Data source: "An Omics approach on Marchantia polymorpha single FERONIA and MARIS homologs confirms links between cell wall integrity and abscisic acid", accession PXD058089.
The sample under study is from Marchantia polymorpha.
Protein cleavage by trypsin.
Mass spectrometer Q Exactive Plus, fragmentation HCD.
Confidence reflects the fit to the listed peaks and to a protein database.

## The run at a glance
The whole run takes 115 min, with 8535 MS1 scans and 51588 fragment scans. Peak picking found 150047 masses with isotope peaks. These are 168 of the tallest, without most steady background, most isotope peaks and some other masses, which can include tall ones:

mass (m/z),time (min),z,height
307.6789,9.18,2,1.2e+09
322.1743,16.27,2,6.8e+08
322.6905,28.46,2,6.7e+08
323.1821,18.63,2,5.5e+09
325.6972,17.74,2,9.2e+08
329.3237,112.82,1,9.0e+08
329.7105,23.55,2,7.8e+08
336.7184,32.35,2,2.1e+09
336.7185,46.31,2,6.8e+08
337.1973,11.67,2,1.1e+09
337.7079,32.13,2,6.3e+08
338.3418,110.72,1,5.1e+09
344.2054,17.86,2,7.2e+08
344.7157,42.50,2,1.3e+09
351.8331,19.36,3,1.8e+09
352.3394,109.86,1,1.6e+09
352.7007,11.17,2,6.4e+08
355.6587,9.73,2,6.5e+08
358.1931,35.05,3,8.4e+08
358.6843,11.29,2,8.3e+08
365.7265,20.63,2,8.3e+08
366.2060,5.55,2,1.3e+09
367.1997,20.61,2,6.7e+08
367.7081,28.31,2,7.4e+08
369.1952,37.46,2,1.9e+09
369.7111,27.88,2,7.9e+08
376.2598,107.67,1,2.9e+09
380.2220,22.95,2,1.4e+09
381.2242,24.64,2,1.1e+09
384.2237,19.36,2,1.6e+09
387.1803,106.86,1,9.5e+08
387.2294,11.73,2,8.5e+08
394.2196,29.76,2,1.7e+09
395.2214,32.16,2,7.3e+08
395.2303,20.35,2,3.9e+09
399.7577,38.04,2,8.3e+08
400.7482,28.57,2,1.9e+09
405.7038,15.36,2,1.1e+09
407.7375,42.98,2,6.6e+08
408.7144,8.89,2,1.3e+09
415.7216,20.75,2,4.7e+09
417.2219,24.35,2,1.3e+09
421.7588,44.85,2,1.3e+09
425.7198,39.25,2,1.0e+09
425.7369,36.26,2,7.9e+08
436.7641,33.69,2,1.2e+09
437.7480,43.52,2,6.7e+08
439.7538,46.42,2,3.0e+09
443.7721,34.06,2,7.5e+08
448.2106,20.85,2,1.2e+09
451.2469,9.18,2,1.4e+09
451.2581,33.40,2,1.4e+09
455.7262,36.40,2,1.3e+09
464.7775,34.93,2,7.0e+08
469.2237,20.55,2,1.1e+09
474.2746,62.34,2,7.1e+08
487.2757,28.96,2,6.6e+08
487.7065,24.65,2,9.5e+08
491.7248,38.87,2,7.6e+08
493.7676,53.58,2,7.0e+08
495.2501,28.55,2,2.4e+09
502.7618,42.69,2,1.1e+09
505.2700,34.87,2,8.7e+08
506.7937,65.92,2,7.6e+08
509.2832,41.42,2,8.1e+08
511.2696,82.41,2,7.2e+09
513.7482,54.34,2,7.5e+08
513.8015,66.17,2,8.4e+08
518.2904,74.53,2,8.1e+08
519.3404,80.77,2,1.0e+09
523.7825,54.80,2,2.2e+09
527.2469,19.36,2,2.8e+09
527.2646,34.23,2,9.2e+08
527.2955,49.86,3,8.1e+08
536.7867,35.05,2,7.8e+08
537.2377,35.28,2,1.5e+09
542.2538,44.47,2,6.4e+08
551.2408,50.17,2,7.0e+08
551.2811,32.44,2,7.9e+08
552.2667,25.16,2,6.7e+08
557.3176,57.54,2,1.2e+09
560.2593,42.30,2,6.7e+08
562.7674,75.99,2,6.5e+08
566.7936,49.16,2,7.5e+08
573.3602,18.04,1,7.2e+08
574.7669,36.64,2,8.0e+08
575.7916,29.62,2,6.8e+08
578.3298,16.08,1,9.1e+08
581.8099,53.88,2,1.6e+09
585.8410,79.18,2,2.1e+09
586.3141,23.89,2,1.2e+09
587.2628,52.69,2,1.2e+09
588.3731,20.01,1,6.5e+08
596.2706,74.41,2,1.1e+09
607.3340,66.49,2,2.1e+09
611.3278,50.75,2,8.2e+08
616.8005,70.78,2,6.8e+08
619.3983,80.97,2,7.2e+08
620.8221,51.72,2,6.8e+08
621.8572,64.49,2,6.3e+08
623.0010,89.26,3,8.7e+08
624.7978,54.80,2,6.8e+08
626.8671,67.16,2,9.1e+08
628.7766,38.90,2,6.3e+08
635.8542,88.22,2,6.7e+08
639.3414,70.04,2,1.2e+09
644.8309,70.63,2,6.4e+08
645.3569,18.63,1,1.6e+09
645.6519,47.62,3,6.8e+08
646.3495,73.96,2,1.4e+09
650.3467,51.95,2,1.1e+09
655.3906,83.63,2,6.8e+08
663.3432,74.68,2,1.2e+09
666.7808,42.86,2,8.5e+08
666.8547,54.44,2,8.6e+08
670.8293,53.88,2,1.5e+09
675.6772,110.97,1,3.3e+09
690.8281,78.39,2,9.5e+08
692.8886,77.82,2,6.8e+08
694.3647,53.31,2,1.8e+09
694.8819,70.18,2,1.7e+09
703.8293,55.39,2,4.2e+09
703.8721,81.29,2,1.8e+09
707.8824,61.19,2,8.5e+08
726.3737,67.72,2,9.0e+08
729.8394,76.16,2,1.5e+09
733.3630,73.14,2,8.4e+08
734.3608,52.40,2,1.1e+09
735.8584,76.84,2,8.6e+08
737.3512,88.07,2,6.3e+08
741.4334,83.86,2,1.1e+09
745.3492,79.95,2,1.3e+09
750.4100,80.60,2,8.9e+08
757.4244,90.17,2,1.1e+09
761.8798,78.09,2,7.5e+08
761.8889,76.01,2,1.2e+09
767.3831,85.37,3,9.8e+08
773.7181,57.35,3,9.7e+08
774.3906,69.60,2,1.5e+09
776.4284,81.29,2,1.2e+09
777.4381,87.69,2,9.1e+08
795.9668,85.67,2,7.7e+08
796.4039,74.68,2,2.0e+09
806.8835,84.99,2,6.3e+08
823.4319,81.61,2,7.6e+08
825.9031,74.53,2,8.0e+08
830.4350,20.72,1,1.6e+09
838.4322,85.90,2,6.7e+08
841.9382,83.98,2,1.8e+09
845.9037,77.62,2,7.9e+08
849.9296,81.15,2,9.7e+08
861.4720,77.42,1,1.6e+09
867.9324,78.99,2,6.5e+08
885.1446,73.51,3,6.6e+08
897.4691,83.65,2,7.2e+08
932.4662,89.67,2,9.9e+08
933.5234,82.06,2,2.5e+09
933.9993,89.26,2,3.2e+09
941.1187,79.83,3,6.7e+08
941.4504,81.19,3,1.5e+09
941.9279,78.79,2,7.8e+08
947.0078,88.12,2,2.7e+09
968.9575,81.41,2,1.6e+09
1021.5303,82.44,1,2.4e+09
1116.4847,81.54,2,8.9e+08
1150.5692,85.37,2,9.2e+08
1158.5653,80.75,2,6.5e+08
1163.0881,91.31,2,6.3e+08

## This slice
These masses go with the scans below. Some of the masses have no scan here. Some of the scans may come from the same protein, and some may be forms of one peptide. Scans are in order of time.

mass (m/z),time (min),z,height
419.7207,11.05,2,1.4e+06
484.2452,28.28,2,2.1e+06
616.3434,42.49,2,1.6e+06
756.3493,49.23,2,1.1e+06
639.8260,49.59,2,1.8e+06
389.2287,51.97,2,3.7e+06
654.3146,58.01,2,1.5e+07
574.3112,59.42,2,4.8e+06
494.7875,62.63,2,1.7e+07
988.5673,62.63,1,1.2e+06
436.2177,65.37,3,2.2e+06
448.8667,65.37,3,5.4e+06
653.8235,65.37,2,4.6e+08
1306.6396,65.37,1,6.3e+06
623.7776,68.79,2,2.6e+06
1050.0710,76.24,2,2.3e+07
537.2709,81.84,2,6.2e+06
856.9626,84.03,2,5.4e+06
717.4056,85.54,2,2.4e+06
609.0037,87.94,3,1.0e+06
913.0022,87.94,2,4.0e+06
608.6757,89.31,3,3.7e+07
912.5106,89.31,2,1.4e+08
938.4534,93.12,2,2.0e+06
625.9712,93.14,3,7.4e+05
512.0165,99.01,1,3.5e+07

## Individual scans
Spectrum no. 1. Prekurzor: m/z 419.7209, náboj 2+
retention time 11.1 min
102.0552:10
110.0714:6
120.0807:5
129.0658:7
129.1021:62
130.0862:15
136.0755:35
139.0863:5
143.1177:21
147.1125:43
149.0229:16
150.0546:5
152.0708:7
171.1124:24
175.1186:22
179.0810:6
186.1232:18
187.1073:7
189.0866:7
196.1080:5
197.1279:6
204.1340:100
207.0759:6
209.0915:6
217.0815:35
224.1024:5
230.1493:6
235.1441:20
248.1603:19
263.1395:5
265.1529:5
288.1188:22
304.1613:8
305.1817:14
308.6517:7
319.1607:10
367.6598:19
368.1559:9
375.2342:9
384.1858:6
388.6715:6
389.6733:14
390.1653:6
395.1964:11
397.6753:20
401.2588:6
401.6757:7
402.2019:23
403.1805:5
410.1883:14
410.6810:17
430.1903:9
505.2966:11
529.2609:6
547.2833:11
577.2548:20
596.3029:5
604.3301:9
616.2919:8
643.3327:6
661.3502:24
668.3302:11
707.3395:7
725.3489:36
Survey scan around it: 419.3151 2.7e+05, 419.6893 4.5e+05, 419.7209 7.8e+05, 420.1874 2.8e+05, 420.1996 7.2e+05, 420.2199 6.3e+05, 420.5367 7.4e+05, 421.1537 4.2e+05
Leading candidate: IGSSVTM(ox)K
Est. probability: 95%
From: Arf-GAP domain-containing protein (AXG93_868s1060, A0A176VJY6)
Fragment matches: 129.10 [y1-H2O], 130.09 [y1-NH3], 143.12 [a2], 147.11 [y1], 171.11 [b2], 230.15 [a3], 395.20 [y3], 604.33 [y6-CH4SO], 661.35 [y7-CH4SO], 668.33 [y6], 707.34 [y7-H2O], 725.35 [y7]

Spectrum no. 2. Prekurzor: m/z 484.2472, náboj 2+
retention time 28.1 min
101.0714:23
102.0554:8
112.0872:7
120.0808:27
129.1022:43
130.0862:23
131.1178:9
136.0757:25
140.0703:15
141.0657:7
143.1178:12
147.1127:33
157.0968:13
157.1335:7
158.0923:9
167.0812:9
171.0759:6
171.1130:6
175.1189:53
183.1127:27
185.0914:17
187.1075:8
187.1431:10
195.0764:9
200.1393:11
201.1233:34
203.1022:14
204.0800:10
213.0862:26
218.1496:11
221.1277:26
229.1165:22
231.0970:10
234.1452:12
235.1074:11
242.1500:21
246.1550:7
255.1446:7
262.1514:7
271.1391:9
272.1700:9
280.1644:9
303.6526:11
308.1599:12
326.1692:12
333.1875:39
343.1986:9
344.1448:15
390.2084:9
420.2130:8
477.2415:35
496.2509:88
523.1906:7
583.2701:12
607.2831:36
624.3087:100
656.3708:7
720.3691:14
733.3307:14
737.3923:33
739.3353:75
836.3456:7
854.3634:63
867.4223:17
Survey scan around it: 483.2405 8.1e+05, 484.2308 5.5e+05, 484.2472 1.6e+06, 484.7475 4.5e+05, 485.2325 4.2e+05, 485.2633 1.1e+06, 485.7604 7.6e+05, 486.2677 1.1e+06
Leading candidate: ETLQYSAR
Est. probability: 99%
From: a variant or close relative of ABC transporter domain-containing protein (AXG93_673s1320, A0A176WKS9)
Fragment matches: 101.07 [imm. Q], 102.06 [a1], 112.09 [imm. R-NH3], 136.08 [imm. Y], 158.09 [y1-NH3], 175.12 [y1], 203.10 [a2], 213.09 [b2-H2O], 231.10 [b2], 246.16 [y2], 303.65 [y5-H2O^2], 326.17 [b3-H2O], 333.19 [y3], 343.20 [int(TLQ)], 496.25 [y4], 607.28 [y5-NH3], 624.31 [y5], 720.37 [y6-NH3], 737.39 [y6]
Likely co-fragmented peptide: LDDFSQSR (2+, m/z 484.23): 229.12 [b2], 262.15 [y2], 344.14 [b3], 390.21 [y3], 477.24 [y4], 739.34 [y6], 854.36 [y7]

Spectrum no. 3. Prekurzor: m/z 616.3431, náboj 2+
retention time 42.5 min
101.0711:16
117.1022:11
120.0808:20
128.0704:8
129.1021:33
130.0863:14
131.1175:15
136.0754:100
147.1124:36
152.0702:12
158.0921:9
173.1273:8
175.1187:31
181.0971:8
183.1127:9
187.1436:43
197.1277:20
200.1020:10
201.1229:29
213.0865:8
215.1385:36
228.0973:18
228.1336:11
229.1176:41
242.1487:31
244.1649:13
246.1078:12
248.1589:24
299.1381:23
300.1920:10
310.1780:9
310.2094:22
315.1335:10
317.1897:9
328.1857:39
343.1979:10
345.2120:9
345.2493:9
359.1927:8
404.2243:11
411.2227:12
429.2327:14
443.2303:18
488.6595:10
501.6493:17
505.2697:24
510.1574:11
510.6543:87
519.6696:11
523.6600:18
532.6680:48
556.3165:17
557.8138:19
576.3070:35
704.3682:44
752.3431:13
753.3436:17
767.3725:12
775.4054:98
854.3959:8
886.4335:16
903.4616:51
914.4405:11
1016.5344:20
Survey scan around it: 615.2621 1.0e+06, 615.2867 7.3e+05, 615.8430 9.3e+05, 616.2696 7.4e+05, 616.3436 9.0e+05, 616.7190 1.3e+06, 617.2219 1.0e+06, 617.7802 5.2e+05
Leading candidate: LTLQAQATSAAR with an M+1 precursor
Est. probability: 99%
From: Glyceraldehyde-3-phosphate dehydrogenase (AXG93_812s1060, A0A176VZ06)
Fragment matches: 101.07 [imm. Q], 158.09 [y1-NH3], 175.12 [y1], 187.14 [a2], 197.13 [b2-H2O], 215.14 [b2], 310.21 [b3-H2O], 317.19 [y3], 343.20 [int(TLQ)], 404.22 [y4], 443.23 [y9-H2O^2], 505.27 [y5], 576.31 [y6], 704.37 [y7], 775.41 [y8], 886.43 [y9-NH3], 903.46 [y9], 1016.53 [y10]

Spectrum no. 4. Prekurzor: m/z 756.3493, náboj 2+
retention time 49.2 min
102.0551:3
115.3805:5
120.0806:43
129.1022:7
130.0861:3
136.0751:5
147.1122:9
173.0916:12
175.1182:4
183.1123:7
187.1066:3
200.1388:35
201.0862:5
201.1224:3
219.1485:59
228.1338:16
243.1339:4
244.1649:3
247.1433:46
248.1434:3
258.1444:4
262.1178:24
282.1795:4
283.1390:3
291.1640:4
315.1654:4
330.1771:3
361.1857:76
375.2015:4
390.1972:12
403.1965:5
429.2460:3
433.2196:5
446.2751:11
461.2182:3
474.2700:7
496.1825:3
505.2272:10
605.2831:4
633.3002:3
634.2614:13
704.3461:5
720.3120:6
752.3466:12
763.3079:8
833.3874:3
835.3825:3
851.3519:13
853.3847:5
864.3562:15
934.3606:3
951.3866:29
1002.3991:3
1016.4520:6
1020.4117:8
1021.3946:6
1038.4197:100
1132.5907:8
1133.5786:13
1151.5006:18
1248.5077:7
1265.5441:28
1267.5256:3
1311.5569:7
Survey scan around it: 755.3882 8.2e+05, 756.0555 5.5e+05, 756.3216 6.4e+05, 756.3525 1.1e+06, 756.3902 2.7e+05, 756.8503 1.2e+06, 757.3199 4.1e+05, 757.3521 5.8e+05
Leading candidate: VFNISSTEEDNEK
Est. probability: 99%
From: ABC transporter domain-containing protein (AXG93_673s1320, A0A176WKS9)
Fragment matches: 102.06 [imm. E], 120.08 [imm. F], 129.10 [y1-H2O], 130.09 [y1-NH3], 147.11 [y1], 183.11 [int(IS-H2O)], 200.14 [int(NI-CO)], 201.12 [int(IS)], 219.15 [a2], 228.13 [int(NI)], 247.14 [b2], 258.14 [y2-H2O], 262.12 [int(FN)], 315.17 [int(NIS)], 361.19 [b3], 375.20 [int(FNI)], 390.20 [y3], 446.28 [a4], 474.27 [b4], 505.23 [y4], 634.26 [y5], 763.31 [y6], 864.36 [y7], 934.36 [y8-NH3], 951.39 [y8], 1020.41 [y9-H2O], 1021.39 [y9-NH3], 1038.42 [y9], 1151.50 [y10], 1248.51 [y11-NH3], 1265.54 [y11]

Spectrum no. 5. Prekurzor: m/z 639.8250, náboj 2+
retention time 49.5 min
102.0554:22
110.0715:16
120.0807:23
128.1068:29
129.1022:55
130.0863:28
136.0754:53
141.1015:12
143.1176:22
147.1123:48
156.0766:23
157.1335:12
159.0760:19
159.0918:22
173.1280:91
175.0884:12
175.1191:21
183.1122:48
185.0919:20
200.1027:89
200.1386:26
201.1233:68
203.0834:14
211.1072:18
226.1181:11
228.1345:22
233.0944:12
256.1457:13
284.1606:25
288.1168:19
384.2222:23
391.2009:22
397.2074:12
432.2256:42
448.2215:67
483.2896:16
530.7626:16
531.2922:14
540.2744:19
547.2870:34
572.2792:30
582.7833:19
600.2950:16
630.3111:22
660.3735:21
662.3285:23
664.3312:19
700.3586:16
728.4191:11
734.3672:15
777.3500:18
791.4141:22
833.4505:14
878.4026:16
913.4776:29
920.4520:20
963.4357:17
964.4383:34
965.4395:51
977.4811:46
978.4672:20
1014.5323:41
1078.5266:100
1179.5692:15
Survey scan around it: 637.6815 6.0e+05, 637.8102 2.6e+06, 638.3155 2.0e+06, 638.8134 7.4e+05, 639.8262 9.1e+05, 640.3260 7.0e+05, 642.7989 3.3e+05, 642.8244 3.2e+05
Leading candidate: VTTGEMIVGPM(ox)K
Est. probability: 75%
Alternative assignments: VTTGEMLVGPM(ox)K - 20%
Mass alone cannot separate the I and L versions.
From: ABC transporter domain-containing protein (AXG93_673s1320, A0A176WKS9)
Fragment matches under the best match: 102.06 [imm. E], 129.10 [y1-H2O], 130.09 [y1-NH3], 147.11 [y1], 173.13 [a2], 183.11 [b2-H2O], 201.12 [b2], 284.16 [b3-H2O], 288.12 [int(TGE)], 384.22 [y4-CH4SO], 391.20 [y3], 448.22 [y4], 483.29 [y5-CH4SO], 530.76 [y10-H2O^2], 547.29 [y5], 660.37 [y6], 791.41 [y7], 913.48 [y9-CH4SO], 920.45 [y8], 977.48 [y9], 1014.53 [y10-CH4SO], 1078.53 [y10], 1179.57 [y11]

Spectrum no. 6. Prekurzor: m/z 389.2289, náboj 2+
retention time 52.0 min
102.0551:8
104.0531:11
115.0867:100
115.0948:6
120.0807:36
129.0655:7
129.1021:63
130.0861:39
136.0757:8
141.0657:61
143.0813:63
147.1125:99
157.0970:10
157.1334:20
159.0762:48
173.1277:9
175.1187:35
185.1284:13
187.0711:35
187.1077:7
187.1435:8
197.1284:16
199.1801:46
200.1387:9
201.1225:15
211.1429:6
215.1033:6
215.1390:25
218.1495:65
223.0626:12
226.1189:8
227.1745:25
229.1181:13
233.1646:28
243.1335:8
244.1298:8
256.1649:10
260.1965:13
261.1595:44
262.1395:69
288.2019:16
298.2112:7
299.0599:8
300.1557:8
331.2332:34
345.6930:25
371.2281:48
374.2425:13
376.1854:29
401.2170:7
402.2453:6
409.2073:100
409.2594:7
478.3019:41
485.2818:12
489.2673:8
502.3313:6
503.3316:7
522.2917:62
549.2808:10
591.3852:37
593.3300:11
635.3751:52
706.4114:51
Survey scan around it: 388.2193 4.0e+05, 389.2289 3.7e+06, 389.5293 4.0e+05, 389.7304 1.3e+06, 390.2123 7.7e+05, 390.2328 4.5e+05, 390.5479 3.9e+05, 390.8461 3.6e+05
Leading candidate: AALIFDK
Est. probability: 95%
From: ABC transporter domain-containing protein (AXG93_673s1320, A0A176WKS9)
Fragment matches: 115.09 [a2], 120.08 [imm. F], 129.10 [y1-H2O], 130.09 [y1-NH3], 143.08 [b2], 147.11 [y1], 157.13 [int(AL-CO)], 185.13 [int(AL)], 199.18 [int(LI-CO)], 227.17 [int(LI)], 233.16 [int(IF-CO)], 244.13 [y2-H2O], 256.16 [b3], 261.16 [int(IF)], 262.14 [y2], 298.21 [int(ALI)], 374.24 [int(LIF)], 376.19 [int(IFD)], 409.21 [y3], 489.27 [int(LIFD)], 522.29 [y4], 635.38 [y5], 706.41 [y6]

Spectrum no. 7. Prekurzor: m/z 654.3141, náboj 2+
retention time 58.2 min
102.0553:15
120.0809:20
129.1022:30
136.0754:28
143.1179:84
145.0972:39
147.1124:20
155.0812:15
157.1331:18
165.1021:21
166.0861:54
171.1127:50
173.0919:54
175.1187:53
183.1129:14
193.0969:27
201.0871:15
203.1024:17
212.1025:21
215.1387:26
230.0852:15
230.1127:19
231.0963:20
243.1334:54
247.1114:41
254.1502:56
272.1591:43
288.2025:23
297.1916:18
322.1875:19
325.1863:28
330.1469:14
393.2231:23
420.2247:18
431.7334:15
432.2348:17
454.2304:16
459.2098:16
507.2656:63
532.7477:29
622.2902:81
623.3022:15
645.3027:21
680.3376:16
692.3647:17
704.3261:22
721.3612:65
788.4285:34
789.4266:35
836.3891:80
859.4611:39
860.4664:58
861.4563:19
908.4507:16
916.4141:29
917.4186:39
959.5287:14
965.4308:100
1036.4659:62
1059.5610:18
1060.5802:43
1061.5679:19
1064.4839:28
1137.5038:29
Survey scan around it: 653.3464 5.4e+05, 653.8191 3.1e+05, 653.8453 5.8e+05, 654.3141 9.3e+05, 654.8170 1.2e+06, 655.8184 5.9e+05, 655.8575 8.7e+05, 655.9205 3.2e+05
Leading candidate: GLTAEDVN(deam)NAFR
Est. probability: 95%
From: Glyceraldehyde-3-phosphate dehydrogenase (AXG93_812s1060, A0A176VZ06)
Fragment matches: 102.06 [imm. E], 120.08 [imm. F], 143.12 [a2], 145.10 [int(TA-CO)], 155.08 [int(TA-H2O)], 171.11 [b2], 173.09 [int(TA)], 175.12 [y1], 201.09 [int(AE)], 215.14 [int(LT)], 254.15 [b3-H2O], 272.16 [b3], 322.19 [y2], 325.19 [b4-H2O], 393.22 [y3], 454.23 [b5-H2O], 507.27 [y4], 622.29 [y5], 645.30 [p-H2O^2], 704.33 [y6-NH3], 721.36 [y6], 836.39 [y7], 965.43 [y8], 1036.47 [y9], 1137.50 [y10]

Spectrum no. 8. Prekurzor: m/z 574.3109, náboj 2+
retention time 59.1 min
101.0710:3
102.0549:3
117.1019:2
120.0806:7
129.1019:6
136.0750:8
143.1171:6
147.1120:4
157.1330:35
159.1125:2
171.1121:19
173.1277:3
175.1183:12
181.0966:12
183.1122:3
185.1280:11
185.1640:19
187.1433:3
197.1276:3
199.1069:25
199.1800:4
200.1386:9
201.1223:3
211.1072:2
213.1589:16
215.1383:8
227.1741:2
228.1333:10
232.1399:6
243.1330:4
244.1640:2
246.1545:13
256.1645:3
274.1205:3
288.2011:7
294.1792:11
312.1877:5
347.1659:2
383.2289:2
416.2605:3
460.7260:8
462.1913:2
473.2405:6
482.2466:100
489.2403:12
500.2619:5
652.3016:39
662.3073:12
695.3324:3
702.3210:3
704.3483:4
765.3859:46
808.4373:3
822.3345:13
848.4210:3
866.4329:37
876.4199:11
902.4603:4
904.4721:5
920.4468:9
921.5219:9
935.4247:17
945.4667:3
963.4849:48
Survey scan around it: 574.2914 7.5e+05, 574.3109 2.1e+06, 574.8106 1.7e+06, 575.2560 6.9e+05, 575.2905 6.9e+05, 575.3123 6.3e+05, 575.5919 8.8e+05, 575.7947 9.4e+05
Leading candidate: ALPTLYNEAR
Est. probability: 99%
From: ABC transporter domain-containing protein (AXG93_673s1320, A0A176WKS9)
Fragment matches: 102.05 [imm. E], 136.08 [imm. Y], 157.13 [a2], 171.11 [int(PT-CO)], 175.12 [y1], 181.10 [int(PT-H2O)], 185.13 [b2], 187.14 [int(TL-CO)], 197.13 [int(TL-H2O)], 199.11 [int(PT)], 215.14 [int(TL)], 246.15 [y2], 383.23 [b4], 473.24 [y8-H2O^2], 482.25 [y8^2], 489.24 [y4], 652.30 [y5], 765.39 [y6], 848.42 [y7-H2O], 866.43 [y7], 902.46 [b8], 945.47 [y8-H2O], 963.48 [y8]

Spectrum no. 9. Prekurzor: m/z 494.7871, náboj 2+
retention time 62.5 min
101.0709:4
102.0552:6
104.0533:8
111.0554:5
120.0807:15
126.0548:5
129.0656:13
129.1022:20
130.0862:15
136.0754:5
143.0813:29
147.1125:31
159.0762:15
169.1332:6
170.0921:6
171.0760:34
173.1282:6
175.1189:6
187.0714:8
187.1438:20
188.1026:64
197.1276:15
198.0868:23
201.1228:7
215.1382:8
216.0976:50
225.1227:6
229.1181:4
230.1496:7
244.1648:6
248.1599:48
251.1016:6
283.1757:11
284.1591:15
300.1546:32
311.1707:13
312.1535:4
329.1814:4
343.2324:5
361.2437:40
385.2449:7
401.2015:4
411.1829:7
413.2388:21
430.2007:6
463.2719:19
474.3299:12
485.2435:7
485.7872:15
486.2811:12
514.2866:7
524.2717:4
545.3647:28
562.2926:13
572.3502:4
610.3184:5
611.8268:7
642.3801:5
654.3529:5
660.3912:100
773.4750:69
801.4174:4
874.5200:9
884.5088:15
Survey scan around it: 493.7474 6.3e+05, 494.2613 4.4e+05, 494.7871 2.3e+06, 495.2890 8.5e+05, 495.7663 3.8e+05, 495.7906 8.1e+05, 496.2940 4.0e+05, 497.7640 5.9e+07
Leading candidate: NTIDAILTK
Est. probability: 99%
From: ABC transporter domain-containing protein (AXG93_673s1320, A0A176WKS9)
Fragment matches: 129.10 [y1-H2O], 130.09 [y1-NH3], 147.11 [y1], 159.08 [int(DA-CO)], 187.07 [int(DA)], 187.14 [int(TI-CO)], 188.10 [a2], 197.13 [int(TI-H2O)], 198.09 [b2-H2O], 201.12 [int(ID-CO)], 215.14 [int(TI)], 216.10 [b2], 229.12 [int(ID)], 230.15 [y2-H2O], 248.16 [y2], 300.15 [int(IDA)], 311.17 [b3-H2O], 312.15 [b3-NH3], 329.18 [b3], 343.23 [y3-H2O], 361.24 [y3], 401.20 [int(TIDA)], 413.24 [int(IDAI)], 474.33 [y4], 545.36 [y5], 610.32 [b6-H2O], 642.38 [y6-H2O], 660.39 [y6], 773.48 [y7], 874.52 [y8]

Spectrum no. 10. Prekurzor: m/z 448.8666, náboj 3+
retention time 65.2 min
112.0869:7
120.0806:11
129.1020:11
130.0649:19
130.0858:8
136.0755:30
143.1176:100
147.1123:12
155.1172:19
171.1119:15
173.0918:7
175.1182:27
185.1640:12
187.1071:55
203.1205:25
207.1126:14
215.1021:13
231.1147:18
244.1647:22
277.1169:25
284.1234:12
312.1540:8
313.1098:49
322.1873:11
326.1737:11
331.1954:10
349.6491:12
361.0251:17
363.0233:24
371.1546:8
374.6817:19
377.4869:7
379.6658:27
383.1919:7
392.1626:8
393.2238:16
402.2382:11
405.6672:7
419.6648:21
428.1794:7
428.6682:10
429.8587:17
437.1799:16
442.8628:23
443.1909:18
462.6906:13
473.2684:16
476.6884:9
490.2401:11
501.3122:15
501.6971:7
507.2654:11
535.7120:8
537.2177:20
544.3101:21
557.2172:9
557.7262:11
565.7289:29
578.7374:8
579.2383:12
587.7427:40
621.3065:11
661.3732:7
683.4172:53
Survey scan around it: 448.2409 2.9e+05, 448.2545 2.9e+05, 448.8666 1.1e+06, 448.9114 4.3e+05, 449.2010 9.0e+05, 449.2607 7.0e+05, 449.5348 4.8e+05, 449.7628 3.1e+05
Relative to scan 7, the neutral mass is about 36.96 Da heavier. Shared peaks include that scan's b2, y1, y2, y3 and y4.
Leading candidate: GLTAEDVNNAFR plus a calcium ion in place of two protons (+37.947 Da), site not determined
Est. probability: 90%
From: Glyceraldehyde-3-phosphate dehydrogenase (AXG93_812s1060, A0A176VZ06)
Fragment matches: 112.09 [imm. R-NH3], 120.08 [imm. F], 143.12 [a2], 171.11 [b2], 175.12 [y1], 244.16 [a3], 322.19 [y2], 392.16 [y10^3], 393.22 [y3], 428.18 [y7-H2O^2], 428.67 [y7-NH3^2], 429.86 [y11^3], 437.18 [y7^2], 442.86 [p-H2O^3], 443.19 [p-NH3^3], 490.24 [y4-NH3], 501.70 [y8^2], 507.27 [y4], 537.22 [y9^2], 578.74 [y10-H2O^2], 587.74 [y10^2], 621.31 [y5]

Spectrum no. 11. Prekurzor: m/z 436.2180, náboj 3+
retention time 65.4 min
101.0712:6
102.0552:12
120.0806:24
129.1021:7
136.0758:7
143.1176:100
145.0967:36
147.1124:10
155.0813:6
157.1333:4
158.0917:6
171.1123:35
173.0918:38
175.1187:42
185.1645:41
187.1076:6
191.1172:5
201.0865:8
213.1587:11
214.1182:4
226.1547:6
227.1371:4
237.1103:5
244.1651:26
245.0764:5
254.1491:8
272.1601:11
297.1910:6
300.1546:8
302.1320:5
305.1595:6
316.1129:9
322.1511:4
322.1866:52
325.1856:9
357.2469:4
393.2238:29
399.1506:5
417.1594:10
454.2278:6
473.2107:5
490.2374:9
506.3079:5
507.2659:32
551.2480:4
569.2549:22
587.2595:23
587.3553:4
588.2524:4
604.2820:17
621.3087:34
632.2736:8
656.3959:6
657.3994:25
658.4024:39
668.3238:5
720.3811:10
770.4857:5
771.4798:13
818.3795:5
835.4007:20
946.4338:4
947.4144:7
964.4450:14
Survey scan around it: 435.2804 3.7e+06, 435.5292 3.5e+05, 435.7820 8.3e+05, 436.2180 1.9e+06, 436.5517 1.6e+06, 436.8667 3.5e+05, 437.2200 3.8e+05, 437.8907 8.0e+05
Relative to scan 7, this peptide measures about 0.98 Da lighter. Recurring here: that scan's b2, b3, y1, y2, y3 and y4. Shifted by that mass: scan 7's y5 to 621.31, y6 to 720.38, y7 to 835.40, y8 to 964.45.
Leading candidate: GLTAEDVNNAFR
Est. probability: 99%
From: Glyceraldehyde-3-phosphate dehydrogenase (AXG93_812s1060, A0A176VZ06)
Fragment matches: 102.06 [imm. E], 120.08 [imm. F], 143.12 [a2], 145.10 [int(TA-CO)], 155.08 [int(TA-H2O)], 158.09 [y1-NH3], 171.11 [b2], 173.09 [int(TA)], 175.12 [y1], 201.09 [int(AE)], 214.12 [int(VN)], 244.17 [a3], 245.08 [int(ED)], 254.15 [b3-H2O], 272.16 [b3], 302.13 [int(TAE)], 305.16 [y2-NH3], 316.11 [int(AED)], 322.19 [y2], 325.19 [b4-H2O], 393.22 [y3], 417.16 [int(TAED)], 454.23 [b5-H2O], 490.24 [y4-NH3], 507.27 [y4], 569.25 [b6-H2O], 587.26 [b6], 604.28 [y5-NH3], 621.31 [y5], 668.32 [b7-H2O], 720.38 [y6], 818.38 [y7-NH3], 835.40 [y7], 946.43 [y8-H2O], 947.41 [y8-NH3], 964.45 [y8]

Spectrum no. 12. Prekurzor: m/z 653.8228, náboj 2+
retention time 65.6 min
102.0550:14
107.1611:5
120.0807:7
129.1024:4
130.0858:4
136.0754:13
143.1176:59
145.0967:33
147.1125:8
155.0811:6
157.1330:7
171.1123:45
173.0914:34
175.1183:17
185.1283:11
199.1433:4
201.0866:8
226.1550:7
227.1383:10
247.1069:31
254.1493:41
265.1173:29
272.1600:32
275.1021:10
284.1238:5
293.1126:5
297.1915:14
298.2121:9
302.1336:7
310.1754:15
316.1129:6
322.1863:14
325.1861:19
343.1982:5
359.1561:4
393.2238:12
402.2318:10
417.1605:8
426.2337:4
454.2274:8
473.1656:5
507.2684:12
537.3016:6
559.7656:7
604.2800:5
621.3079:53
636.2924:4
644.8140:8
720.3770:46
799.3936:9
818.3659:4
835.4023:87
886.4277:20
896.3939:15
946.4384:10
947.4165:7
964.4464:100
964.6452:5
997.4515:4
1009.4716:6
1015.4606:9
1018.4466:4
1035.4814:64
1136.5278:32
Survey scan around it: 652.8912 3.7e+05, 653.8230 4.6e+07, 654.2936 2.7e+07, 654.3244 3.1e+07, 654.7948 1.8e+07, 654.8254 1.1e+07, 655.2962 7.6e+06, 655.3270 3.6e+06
The same neutral mass as scan 11, at another charge and at about the same time. Recurring here: scan 11's y1, y2, y3, y4, y5, y6, y7 and y8.
Leading candidate: GLTAEDVNNAFR
Est. probability: 99%
From: Glyceraldehyde-3-phosphate dehydrogenase (AXG93_812s1060, A0A176VZ06)
Fragment matches: 102.06 [imm. E], 120.08 [imm. F], 143.12 [a2], 145.10 [int(TA-CO)], 155.08 [int(TA-H2O)], 171.11 [b2], 173.09 [int(TA)], 175.12 [y1], 201.09 [int(AE)], 254.15 [b3-H2O], 272.16 [b3], 284.12 [int(TAE-H2O)], 302.13 [int(TAE)], 316.11 [int(AED)], 322.19 [y2], 325.19 [b4-H2O], 343.20 [b4], 393.22 [y3], 417.16 [int(TAED)], 454.23 [b5-H2O], 507.27 [y4], 559.77 [y10-H2O^2], 604.28 [y5-NH3], 621.31 [y5], 644.81 [p-H2O^2], 720.38 [y6], 835.40 [y7], 946.44 [y8-H2O], 947.42 [y8-NH3], 964.45 [y8], 1018.45 [y9-NH3], 1035.48 [y9], 1136.53 [y10]
Likely co-fragmented peptide: ALLIGC(cam)NYPGTK (2+, m/z 653.85): 147.11 [y1], 185.13 [b2], 298.21 [b3], 402.23 [y4], 896.39 [y8], 1009.47 [y9]

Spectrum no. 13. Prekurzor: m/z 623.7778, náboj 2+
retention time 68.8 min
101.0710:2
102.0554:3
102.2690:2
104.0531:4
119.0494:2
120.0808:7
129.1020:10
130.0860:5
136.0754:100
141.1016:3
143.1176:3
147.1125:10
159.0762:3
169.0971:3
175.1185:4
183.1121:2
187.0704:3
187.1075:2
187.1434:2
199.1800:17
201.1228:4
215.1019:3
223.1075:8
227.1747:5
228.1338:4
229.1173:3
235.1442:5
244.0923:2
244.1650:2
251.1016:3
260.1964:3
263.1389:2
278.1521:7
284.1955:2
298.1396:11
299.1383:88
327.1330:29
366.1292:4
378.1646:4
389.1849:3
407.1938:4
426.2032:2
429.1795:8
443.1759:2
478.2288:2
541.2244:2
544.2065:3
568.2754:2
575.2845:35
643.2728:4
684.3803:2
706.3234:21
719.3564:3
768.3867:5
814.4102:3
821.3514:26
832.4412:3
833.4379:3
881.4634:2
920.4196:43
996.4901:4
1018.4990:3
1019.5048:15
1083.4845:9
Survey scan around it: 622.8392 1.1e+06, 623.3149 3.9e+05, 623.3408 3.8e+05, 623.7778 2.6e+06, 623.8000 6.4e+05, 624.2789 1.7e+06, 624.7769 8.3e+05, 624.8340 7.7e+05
Leading candidate: YYVDMPAEMK
Est. probability: 99%
From: ABC transporter domain-containing protein (AXG93_673s1320, A0A176WKS9)
Fragment matches: 102.06 [imm. E], 104.05 [imm. M], 129.10 [y1-H2O], 130.09 [y1-NH3], 136.08 [imm. Y], 141.10 [int(PA-CO)], 147.11 [y1], 169.10 [int(PA)], 187.11 [int(VD-CO)], 215.10 [int(VD)], 235.14 [int(YV-CO)], 263.14 [int(YV)], 278.15 [y2], 298.14 [int(PAE)], 299.14 [a2], 327.13 [b2], 378.16 [int(YVD)], 389.18 [y3-H2O], 407.19 [y3], 426.20 [b3], 429.18 [int(MPAE)], 478.23 [y4], 541.22 [b4], 575.28 [y5], 706.32 [y6], 821.35 [y7], 920.42 [y8], 1083.48 [y9]

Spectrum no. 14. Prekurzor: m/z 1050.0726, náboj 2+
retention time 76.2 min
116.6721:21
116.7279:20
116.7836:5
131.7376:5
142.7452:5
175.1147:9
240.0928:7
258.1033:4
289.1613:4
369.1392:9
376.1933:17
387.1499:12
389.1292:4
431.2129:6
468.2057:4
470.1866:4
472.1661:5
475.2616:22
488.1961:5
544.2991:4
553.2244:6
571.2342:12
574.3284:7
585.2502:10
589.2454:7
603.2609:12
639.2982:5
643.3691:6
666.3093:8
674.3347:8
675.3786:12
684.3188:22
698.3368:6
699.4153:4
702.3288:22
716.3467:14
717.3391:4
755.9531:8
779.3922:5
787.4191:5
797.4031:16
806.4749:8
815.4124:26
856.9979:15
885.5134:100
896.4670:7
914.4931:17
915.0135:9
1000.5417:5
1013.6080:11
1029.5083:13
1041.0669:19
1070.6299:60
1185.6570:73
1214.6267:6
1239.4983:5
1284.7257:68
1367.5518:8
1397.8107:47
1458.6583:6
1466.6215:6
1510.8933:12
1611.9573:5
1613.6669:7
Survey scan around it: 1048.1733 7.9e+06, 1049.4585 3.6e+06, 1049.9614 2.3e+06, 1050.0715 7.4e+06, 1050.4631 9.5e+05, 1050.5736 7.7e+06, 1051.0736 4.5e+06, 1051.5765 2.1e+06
Leading candidate: VGDDTTLLVDGKPITVVSNR
Est. probability: 99%
From: Glyceraldehyde-3-phosphate dehydrogenase (AXG93_812s1060, A0A176VZ06)
Fragment matches: 289.16 [y2], 369.14 [b4-H2O], 376.19 [y3], 387.15 [b4], 389.13 [int(GDDT)], 431.21 [int(DTTL)], 470.19 [b5-H2O], 475.26 [y4], 488.20 [b5], 571.23 [b6-H2O], 574.33 [y5], 589.25 [b6], 674.33 [a7], 675.38 [y6], 684.32 [b7-H2O], 699.42 [y13^2], 702.33 [b7], 755.95 [y14^2], 787.42 [a8], 797.40 [b8-H2O], 806.47 [y15^2], 815.41 [b8], 857.00 [y16^2], 885.51 [y8], 896.47 [b9-H2O], 1000.54 [y19^2], 1013.61 [y9], 1029.51 [b10], 1041.07 [p-H2O^2], 1070.63 [y10], 1185.66 [y11], 1214.63 [b12], 1284.73 [y12], 1397.81 [y13], 1510.89 [y14]

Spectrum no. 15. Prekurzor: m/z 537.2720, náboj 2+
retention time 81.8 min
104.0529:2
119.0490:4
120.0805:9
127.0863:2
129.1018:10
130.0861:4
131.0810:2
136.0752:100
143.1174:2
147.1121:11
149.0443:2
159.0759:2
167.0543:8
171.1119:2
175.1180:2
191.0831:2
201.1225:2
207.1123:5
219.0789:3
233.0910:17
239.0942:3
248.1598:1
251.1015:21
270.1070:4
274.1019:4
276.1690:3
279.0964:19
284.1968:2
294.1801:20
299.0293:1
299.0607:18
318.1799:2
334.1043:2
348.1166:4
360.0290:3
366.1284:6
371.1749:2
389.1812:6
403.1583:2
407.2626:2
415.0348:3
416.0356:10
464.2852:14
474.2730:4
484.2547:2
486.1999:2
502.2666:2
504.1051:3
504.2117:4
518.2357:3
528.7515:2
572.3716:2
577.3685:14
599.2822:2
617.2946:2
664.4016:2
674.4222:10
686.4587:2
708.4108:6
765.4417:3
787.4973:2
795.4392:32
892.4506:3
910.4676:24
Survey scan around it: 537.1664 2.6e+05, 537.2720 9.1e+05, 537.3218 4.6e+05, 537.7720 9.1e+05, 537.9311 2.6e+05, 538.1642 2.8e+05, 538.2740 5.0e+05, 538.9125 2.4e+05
Leading candidate: YDSMLGIFK
Est. probability: 99%
From: Glyceraldehyde-3-phosphate dehydrogenase (AXG93_812s1060, A0A176VZ06)
Fragment matches: 104.05 [imm. M], 120.08 [imm. F], 129.10 [y1-H2O], 130.09 [y1-NH3], 136.08 [imm. Y], 143.12 [int(LG-CO)], 147.11 [y1], 171.11 [int(LG)], 191.08 [int(SM-CO)], 219.08 [int(SM)], 251.10 [a2], 276.17 [y2-H2O], 279.10 [b2], 284.20 [int(LGI)], 294.18 [y2], 318.18 [int(GIF)], 334.10 [int(DSM)], 348.12 [b3-H2O], 366.13 [b3], 389.18 [int(SMLG)], 407.26 [y3], 464.29 [y4], 528.75 [p-NH3^2], 577.37 [y5], 708.41 [y6], 795.44 [y7], 892.45 [y8-H2O], 910.47 [y8]

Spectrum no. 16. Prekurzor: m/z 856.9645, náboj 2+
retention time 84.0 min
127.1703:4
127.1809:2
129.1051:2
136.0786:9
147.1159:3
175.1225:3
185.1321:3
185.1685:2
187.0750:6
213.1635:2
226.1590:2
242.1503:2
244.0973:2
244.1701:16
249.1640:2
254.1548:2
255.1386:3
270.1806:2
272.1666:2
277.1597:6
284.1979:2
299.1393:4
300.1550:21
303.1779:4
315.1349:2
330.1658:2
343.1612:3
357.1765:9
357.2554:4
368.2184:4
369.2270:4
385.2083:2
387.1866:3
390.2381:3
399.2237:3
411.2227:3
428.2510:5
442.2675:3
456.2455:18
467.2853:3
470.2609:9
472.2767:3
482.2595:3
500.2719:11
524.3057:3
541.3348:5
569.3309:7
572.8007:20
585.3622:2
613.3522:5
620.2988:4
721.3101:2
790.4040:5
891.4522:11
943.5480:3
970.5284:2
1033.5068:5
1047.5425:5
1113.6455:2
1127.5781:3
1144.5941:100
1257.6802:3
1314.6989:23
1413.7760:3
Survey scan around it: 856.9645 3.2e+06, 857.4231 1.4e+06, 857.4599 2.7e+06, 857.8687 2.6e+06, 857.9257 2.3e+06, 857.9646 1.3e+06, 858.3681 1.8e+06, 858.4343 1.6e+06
Leading candidate: DALVGLPGVTGLSTEQR
Est. probability: 99%
From: ABC transporter domain-containing protein (AXG93_673s1320, A0A176WKS9)
Fragment matches: 270.18 [int(LVG)], 284.20 [int(ALV)], 300.16 [b3], 303.18 [y2], 399.22 [b4], 428.25 [a5], 456.25 [b5], 541.33 [a6], 569.33 [b6], 572.80 [y11^2], 620.30 [y5], 790.40 [y7], 891.45 [y8], 1047.54 [y10], 1127.58 [y11-NH3], 1144.59 [y11], 1257.68 [y12], 1314.70 [y13], 1413.78 [y14]

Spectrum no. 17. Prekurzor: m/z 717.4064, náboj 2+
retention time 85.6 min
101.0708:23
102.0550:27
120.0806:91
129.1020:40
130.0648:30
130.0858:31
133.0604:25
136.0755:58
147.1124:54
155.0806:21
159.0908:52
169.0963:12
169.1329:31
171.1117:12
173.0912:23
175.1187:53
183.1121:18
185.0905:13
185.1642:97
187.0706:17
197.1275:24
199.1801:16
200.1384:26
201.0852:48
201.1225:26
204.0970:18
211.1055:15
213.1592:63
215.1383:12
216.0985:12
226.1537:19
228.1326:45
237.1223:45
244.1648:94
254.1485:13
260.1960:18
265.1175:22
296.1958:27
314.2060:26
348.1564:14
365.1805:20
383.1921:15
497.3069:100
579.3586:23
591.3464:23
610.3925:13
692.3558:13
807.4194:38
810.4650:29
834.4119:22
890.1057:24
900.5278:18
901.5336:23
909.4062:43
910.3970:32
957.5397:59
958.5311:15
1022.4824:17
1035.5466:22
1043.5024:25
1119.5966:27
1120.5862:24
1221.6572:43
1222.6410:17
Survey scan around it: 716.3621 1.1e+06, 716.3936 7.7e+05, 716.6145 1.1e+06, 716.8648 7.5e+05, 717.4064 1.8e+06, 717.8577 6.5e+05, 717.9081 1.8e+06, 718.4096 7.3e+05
Leading candidate: LVTYFEALPGVPK
Est. probability: 99%
From: ABC transporter domain-containing protein (AXG93_673s1320, A0A176WKS9)
Fragment matches: 102.06 [imm. E], 120.08 [imm. F], 129.10 [y1-H2O], 130.09 [y1-NH3], 136.08 [imm. Y], 147.11 [y1], 155.08 [int(PG)], 169.13 [int(VP-CO)], 173.09 [int(EA-CO)], 183.11 [int(VT-H2O)], 185.16 [a2], 197.13 [int(VP)], 201.09 [int(EA)], 201.12 [int(VT)], 213.16 [b2], 226.15 [y2-H2O], 237.12 [int(TY-CO)], 244.16 [y2], 254.15 [int(PGV)], 265.12 [int(TY)], 296.20 [b3-H2O], 314.21 [b3], 348.16 [int(FEA)], 497.31 [y5], 610.39 [y6], 810.47 [y8], 957.54 [y9], 1120.59 [y10], 1221.66 [y11]

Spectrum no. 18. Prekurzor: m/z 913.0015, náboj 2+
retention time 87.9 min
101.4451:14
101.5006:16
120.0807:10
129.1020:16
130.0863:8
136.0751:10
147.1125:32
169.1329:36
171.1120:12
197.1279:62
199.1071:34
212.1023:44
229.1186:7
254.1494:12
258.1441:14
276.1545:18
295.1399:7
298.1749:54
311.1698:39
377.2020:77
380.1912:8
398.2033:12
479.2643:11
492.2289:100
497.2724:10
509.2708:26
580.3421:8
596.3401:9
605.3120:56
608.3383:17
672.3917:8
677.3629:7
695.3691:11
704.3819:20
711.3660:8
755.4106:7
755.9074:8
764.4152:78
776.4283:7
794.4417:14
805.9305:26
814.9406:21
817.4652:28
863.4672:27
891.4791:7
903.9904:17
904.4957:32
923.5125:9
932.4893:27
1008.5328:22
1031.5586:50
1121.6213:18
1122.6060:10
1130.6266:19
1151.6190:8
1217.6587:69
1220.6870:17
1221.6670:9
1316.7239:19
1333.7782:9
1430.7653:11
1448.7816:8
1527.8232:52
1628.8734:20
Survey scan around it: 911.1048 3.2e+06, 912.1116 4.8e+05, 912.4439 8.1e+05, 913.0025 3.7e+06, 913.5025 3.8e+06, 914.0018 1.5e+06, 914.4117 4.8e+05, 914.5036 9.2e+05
Leading candidate: VPTPNVSVVDLVIN(deam)TEK
Est. probability: 99%
From: Glyceraldehyde-3-phosphate dehydrogenase (AXG93_812s1060, A0A176VZ06)
Fragment matches: 129.10 [y1-H2O], 130.09 [y1-NH3], 147.11 [y1], 169.13 [a2], 171.11 [int(PT-CO)], 197.13 [b2], 199.11 [int(PT)], 212.10 [int(PN)], 229.12 [int(DL)], 258.14 [y2-H2O], 276.15 [y2], 298.17 [b3], 311.17 [int(PNV)], 377.20 [y3], 398.20 [int(PNVS)], 492.23 [y4], 497.27 [int(PNVSV)], 509.27 [b5], 580.34 [a6], 596.34 [int(PNVSVV)], 605.31 [y5], 608.34 [b6], 677.36 [b7-H2O], 695.37 [b7], 704.38 [y6], 755.41 [y14-H2O^2], 755.91 [y14-NH3^2], 764.42 [y14^2], 776.43 [b8-H2O], 794.44 [b8], 805.93 [y15-H2O^2], 814.94 [y15^2], 817.47 [y7], 863.47 [y16^2], 903.99 [p-H2O^2], 904.50 [p-H2O^2 isotope], 932.49 [y8], 1008.53 [b10], 1031.56 [y9], 1121.62 [b11], 1130.63 [y10], 1217.66 [y11], 1220.69 [b12], 1316.72 [y12], 1333.78 [b13], 1430.77 [y13], 1527.82 [y14], 1628.87 [y15]

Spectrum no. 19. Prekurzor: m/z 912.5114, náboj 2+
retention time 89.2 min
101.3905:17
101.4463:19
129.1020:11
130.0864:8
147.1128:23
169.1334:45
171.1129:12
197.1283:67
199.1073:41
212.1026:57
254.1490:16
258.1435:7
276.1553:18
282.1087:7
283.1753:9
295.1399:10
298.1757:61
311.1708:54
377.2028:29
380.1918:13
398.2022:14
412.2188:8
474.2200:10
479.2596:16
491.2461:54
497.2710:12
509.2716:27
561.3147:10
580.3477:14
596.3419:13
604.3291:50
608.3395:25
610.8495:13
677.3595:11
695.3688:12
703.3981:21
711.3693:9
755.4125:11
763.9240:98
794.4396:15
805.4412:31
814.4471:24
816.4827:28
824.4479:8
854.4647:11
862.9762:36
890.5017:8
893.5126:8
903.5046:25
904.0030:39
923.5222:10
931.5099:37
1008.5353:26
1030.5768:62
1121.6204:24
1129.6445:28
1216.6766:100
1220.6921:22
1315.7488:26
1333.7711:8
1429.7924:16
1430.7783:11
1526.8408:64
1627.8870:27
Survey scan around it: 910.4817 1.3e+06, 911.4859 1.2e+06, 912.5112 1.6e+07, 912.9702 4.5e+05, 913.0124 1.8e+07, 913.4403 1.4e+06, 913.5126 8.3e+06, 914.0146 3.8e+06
Compared with scan 18, the neutral mass is about 0.98 Da lighter. Recurring here: that scan's b8, b10, b11, b12, b13, y1, y2 and y3. Moved by the same mass: scan 18's y4 to 491.25, y5 to 604.33, y6 to 703.40, y7 to 816.48, y8 to 931.51.
Leading candidate: VPTPNVSVVDLVINTEK
Est. probability: 99%
From: Glyceraldehyde-3-phosphate dehydrogenase (AXG93_812s1060, A0A176VZ06)
Fragment matches: 129.10 [y1-H2O], 130.09 [y1-NH3], 147.11 [y1], 169.13 [a2], 171.11 [int(PT-CO)], 197.13 [b2], 199.11 [int(PT)], 212.10 [int(PN)], 258.14 [y2-H2O], 276.16 [y2], 298.18 [b3], 311.17 [int(PNV)], 377.20 [y3], 398.20 [int(PNVS)], 412.22 [int(TPNV)], 474.22 [y4-NH3], 491.25 [y4], 497.27 [int(PNVSV)], 509.27 [b5], 580.35 [a6], 596.34 [int(PNVSVV)], 604.33 [y5], 608.34 [b6], 677.36 [b7-H2O], 695.37 [b7], 703.40 [y6], 755.41 [y14-NH3^2], 763.92 [y14^2], 794.44 [b8], 805.44 [y15-H2O^2], 814.45 [y15^2], 816.48 [y7], 854.46 [y16-NH3^2], 862.98 [y16^2], 893.51 [b9], 903.50 [p-H2O^2], 904.00 [p-NH3^2], 931.51 [y8], 1008.54 [b10], 1030.58 [y9], 1121.62 [b11], 1129.64 [y10], 1216.68 [y11], 1220.69 [b12], 1315.75 [y12], 1333.77 [b13], 1429.79 [y13], 1430.78 [b14-NH3], 1526.84 [y14], 1627.89 [y15]

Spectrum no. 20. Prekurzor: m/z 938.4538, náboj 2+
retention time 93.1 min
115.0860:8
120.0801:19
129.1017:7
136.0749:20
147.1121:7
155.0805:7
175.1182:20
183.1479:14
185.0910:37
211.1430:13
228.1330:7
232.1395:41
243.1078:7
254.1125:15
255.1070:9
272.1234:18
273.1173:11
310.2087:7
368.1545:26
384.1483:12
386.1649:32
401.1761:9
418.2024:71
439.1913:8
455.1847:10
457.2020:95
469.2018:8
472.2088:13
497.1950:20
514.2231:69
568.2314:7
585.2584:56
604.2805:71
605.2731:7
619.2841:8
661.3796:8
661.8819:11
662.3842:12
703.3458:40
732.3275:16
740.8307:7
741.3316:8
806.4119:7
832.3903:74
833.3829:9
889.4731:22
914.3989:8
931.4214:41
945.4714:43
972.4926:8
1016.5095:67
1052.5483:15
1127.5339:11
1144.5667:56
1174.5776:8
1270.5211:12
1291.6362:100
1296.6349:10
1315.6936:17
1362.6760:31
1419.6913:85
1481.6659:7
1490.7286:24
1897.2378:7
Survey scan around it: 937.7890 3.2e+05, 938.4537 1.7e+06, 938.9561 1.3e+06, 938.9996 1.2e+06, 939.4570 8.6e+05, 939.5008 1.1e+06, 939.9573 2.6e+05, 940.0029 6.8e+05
Leading candidate: (ac)-AASNAGAFQAIEVWGEGR
Est. probability: 99%
From: ABC transporter domain-containing protein (AXG93_673s1320, A0A176WKS9)
Fragment matches: 120.08 [imm. F], 175.12 [y1], 185.09 [b2], 232.14 [y2], 243.11 [int(NAG)], 254.11 [b3-H2O], 255.11 [int(ASN-H2O)], 272.12 [b3], 273.12 [int(ASN)], 368.15 [b4-H2O], 386.16 [b4], 401.18 [y4-NH3], 418.20 [y4], 439.19 [b5-H2O], 457.20 [b5], 497.20 [b6-NH3], 514.22 [b6], 568.23 [b7-NH3], 585.26 [b7], 604.28 [y5], 703.35 [y6], 732.33 [b8], 832.39 [y7], 914.40 [b10-NH3], 931.42 [b10], 945.47 [y8], 1016.51 [y9], 1127.53 [y10-NH3], 1144.57 [y10], 1291.64 [y11], 1362.68 [y12], 1419.69 [y13], 1490.73 [y14]

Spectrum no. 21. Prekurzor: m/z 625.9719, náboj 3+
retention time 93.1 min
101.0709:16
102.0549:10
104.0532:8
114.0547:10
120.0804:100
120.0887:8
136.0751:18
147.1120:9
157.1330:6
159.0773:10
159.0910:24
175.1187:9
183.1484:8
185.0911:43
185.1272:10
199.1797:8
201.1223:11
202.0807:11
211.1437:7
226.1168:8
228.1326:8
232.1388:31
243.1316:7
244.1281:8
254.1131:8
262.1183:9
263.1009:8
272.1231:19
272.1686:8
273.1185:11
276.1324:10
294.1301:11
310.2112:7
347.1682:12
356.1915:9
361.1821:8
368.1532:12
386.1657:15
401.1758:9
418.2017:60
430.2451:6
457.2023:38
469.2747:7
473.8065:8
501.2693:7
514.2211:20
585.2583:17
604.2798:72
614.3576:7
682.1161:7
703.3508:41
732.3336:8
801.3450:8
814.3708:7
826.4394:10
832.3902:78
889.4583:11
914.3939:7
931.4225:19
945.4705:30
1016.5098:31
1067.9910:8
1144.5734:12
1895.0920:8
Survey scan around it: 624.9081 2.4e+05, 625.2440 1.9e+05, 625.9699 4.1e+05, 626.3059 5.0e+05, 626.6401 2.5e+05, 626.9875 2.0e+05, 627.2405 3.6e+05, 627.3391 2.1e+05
The same neutral mass as scan 20, at another charge and at about the same time. Shared peaks include scan 20's y2, y4, y5, y6, y7, y8, y9 and y10.
Leading candidate: (ac)-AASNAGAFQAIEVWGEGR
Est. probability: 99%
From: ABC transporter domain-containing protein (AXG93_673s1320, A0A176WKS9)
Fragment matches: 101.07 [imm. Q], 102.05 [imm. E], 114.05 [b1], 120.08 [imm. F], 157.13 [int(AI-CO)], 159.08 [int(AS)], 159.09 [imm. W], 175.12 [y1], 185.09 [b2], 185.13 [int(AI)], 202.08 [int(SN)], 232.14 [y2], 243.13 [int(IE)], 244.13 [a3], 254.11 [b3-H2O], 272.12 [b3], 273.12 [int(ASN)], 276.13 [int(FQ)], 294.13 [y5-NH3^2], 347.17 [int(AFQ)], 361.18 [y3], 368.15 [b4-H2O], 386.17 [b4], 401.18 [y4-NH3], 418.20 [y4], 457.20 [b5], 514.22 [b6], 585.26 [b7], 604.28 [y5], 703.35 [y6], 732.33 [b8], 814.37 [y7-H2O], 832.39 [y7], 914.39 [b10-NH3], 931.42 [b10], 945.47 [y8], 1016.51 [y9], 1144.57 [y10]

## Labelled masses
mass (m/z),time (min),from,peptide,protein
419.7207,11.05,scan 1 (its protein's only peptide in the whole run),IGSSVTM(ox)K,Arf-GAP domain-containing protein (A0A176VJY6) (rests on one peptide)
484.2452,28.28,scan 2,ETLQYSAR,a variant or close relative of ABC transporter domain-containing protein (A0A176WKS9)
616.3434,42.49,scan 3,LTLQAQATSAAR with an M+1 precursor,Glyceraldehyde-3-phosphate dehydrogenase (A0A176VZ06)
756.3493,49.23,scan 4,VFNISSTEEDNEK,ABC transporter domain-containing protein (A0A176WKS9)
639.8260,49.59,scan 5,VTTGEMIVGPM(ox)K (I or L uncertain),ABC transporter domain-containing protein (A0A176WKS9)
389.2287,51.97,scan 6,AALIFDK,ABC transporter domain-containing protein (A0A176WKS9)
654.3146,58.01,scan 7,GLTAEDVN(deam)NAFR,Glyceraldehyde-3-phosphate dehydrogenase (A0A176VZ06)
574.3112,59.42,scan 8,ALPTLYNEAR,ABC transporter domain-containing protein (A0A176WKS9)
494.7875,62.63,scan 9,NTIDAILTK,ABC transporter domain-containing protein (A0A176WKS9)
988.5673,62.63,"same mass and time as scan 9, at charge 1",NTIDAILTK,ABC transporter domain-containing protein (A0A176WKS9)
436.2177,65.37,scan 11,GLTAEDVNNAFR,Glyceraldehyde-3-phosphate dehydrogenase (A0A176VZ06)
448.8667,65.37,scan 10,GLTAEDVNNAFR + a calcium ion in place of two protons (+37.947 Da) (site open),Glyceraldehyde-3-phosphate dehydrogenase (A0A176VZ06)
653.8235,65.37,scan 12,GLTAEDVNNAFR,Glyceraldehyde-3-phosphate dehydrogenase (A0A176VZ06)
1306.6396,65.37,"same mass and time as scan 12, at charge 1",GLTAEDVNNAFR,Glyceraldehyde-3-phosphate dehydrogenase (A0A176VZ06)
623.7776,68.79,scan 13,YYVDMPAEMK,ABC transporter domain-containing protein (A0A176WKS9)
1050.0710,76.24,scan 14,VGDDTTLLVDGKPITVVSNR,Glyceraldehyde-3-phosphate dehydrogenase (A0A176VZ06)
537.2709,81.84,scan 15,YDSMLGIFK,Glyceraldehyde-3-phosphate dehydrogenase (A0A176VZ06)
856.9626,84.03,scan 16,DALVGLPGVTGLSTEQR,ABC transporter domain-containing protein (A0A176WKS9)
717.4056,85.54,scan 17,LVTYFEALPGVPK,ABC transporter domain-containing protein (A0A176WKS9)
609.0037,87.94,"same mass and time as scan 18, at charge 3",VPTPNVSVVDLVIN(deam)TEK,Glyceraldehyde-3-phosphate dehydrogenase (A0A176VZ06)
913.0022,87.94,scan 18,VPTPNVSVVDLVIN(deam)TEK,Glyceraldehyde-3-phosphate dehydrogenase (A0A176VZ06)
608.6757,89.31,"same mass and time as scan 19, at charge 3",VPTPNVSVVDLVINTEK,Glyceraldehyde-3-phosphate dehydrogenase (A0A176VZ06)
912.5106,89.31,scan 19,VPTPNVSVVDLVINTEK,Glyceraldehyde-3-phosphate dehydrogenase (A0A176VZ06)
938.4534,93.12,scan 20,(ac)-AASNAGAFQAIEVWGEGR,ABC transporter domain-containing protein (A0A176WKS9)
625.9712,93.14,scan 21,(ac)-AASNAGAFQAIEVWGEGR,ABC transporter domain-containing protein (A0A176WKS9)
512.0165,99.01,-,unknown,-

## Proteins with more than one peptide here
- Scans 2, 4, 5, 6, 8, 9, 13, 16, 17, 20 and 21: 10 peptides of ABC transporter domain-containing protein (AXG93_673s1320, A0A176WKS9) or of its close relatives.
- Scans 3, 7, 10, 11, 12, 14, 15, 18 and 19: 5 peptides of Glyceraldehyde-3-phosphate dehydrogenase (AXG93_812s1060, A0A176VZ06). These scans cover residues 15-26, 138-146, 151-170, 327-343 and 345-356 of its 457 residues.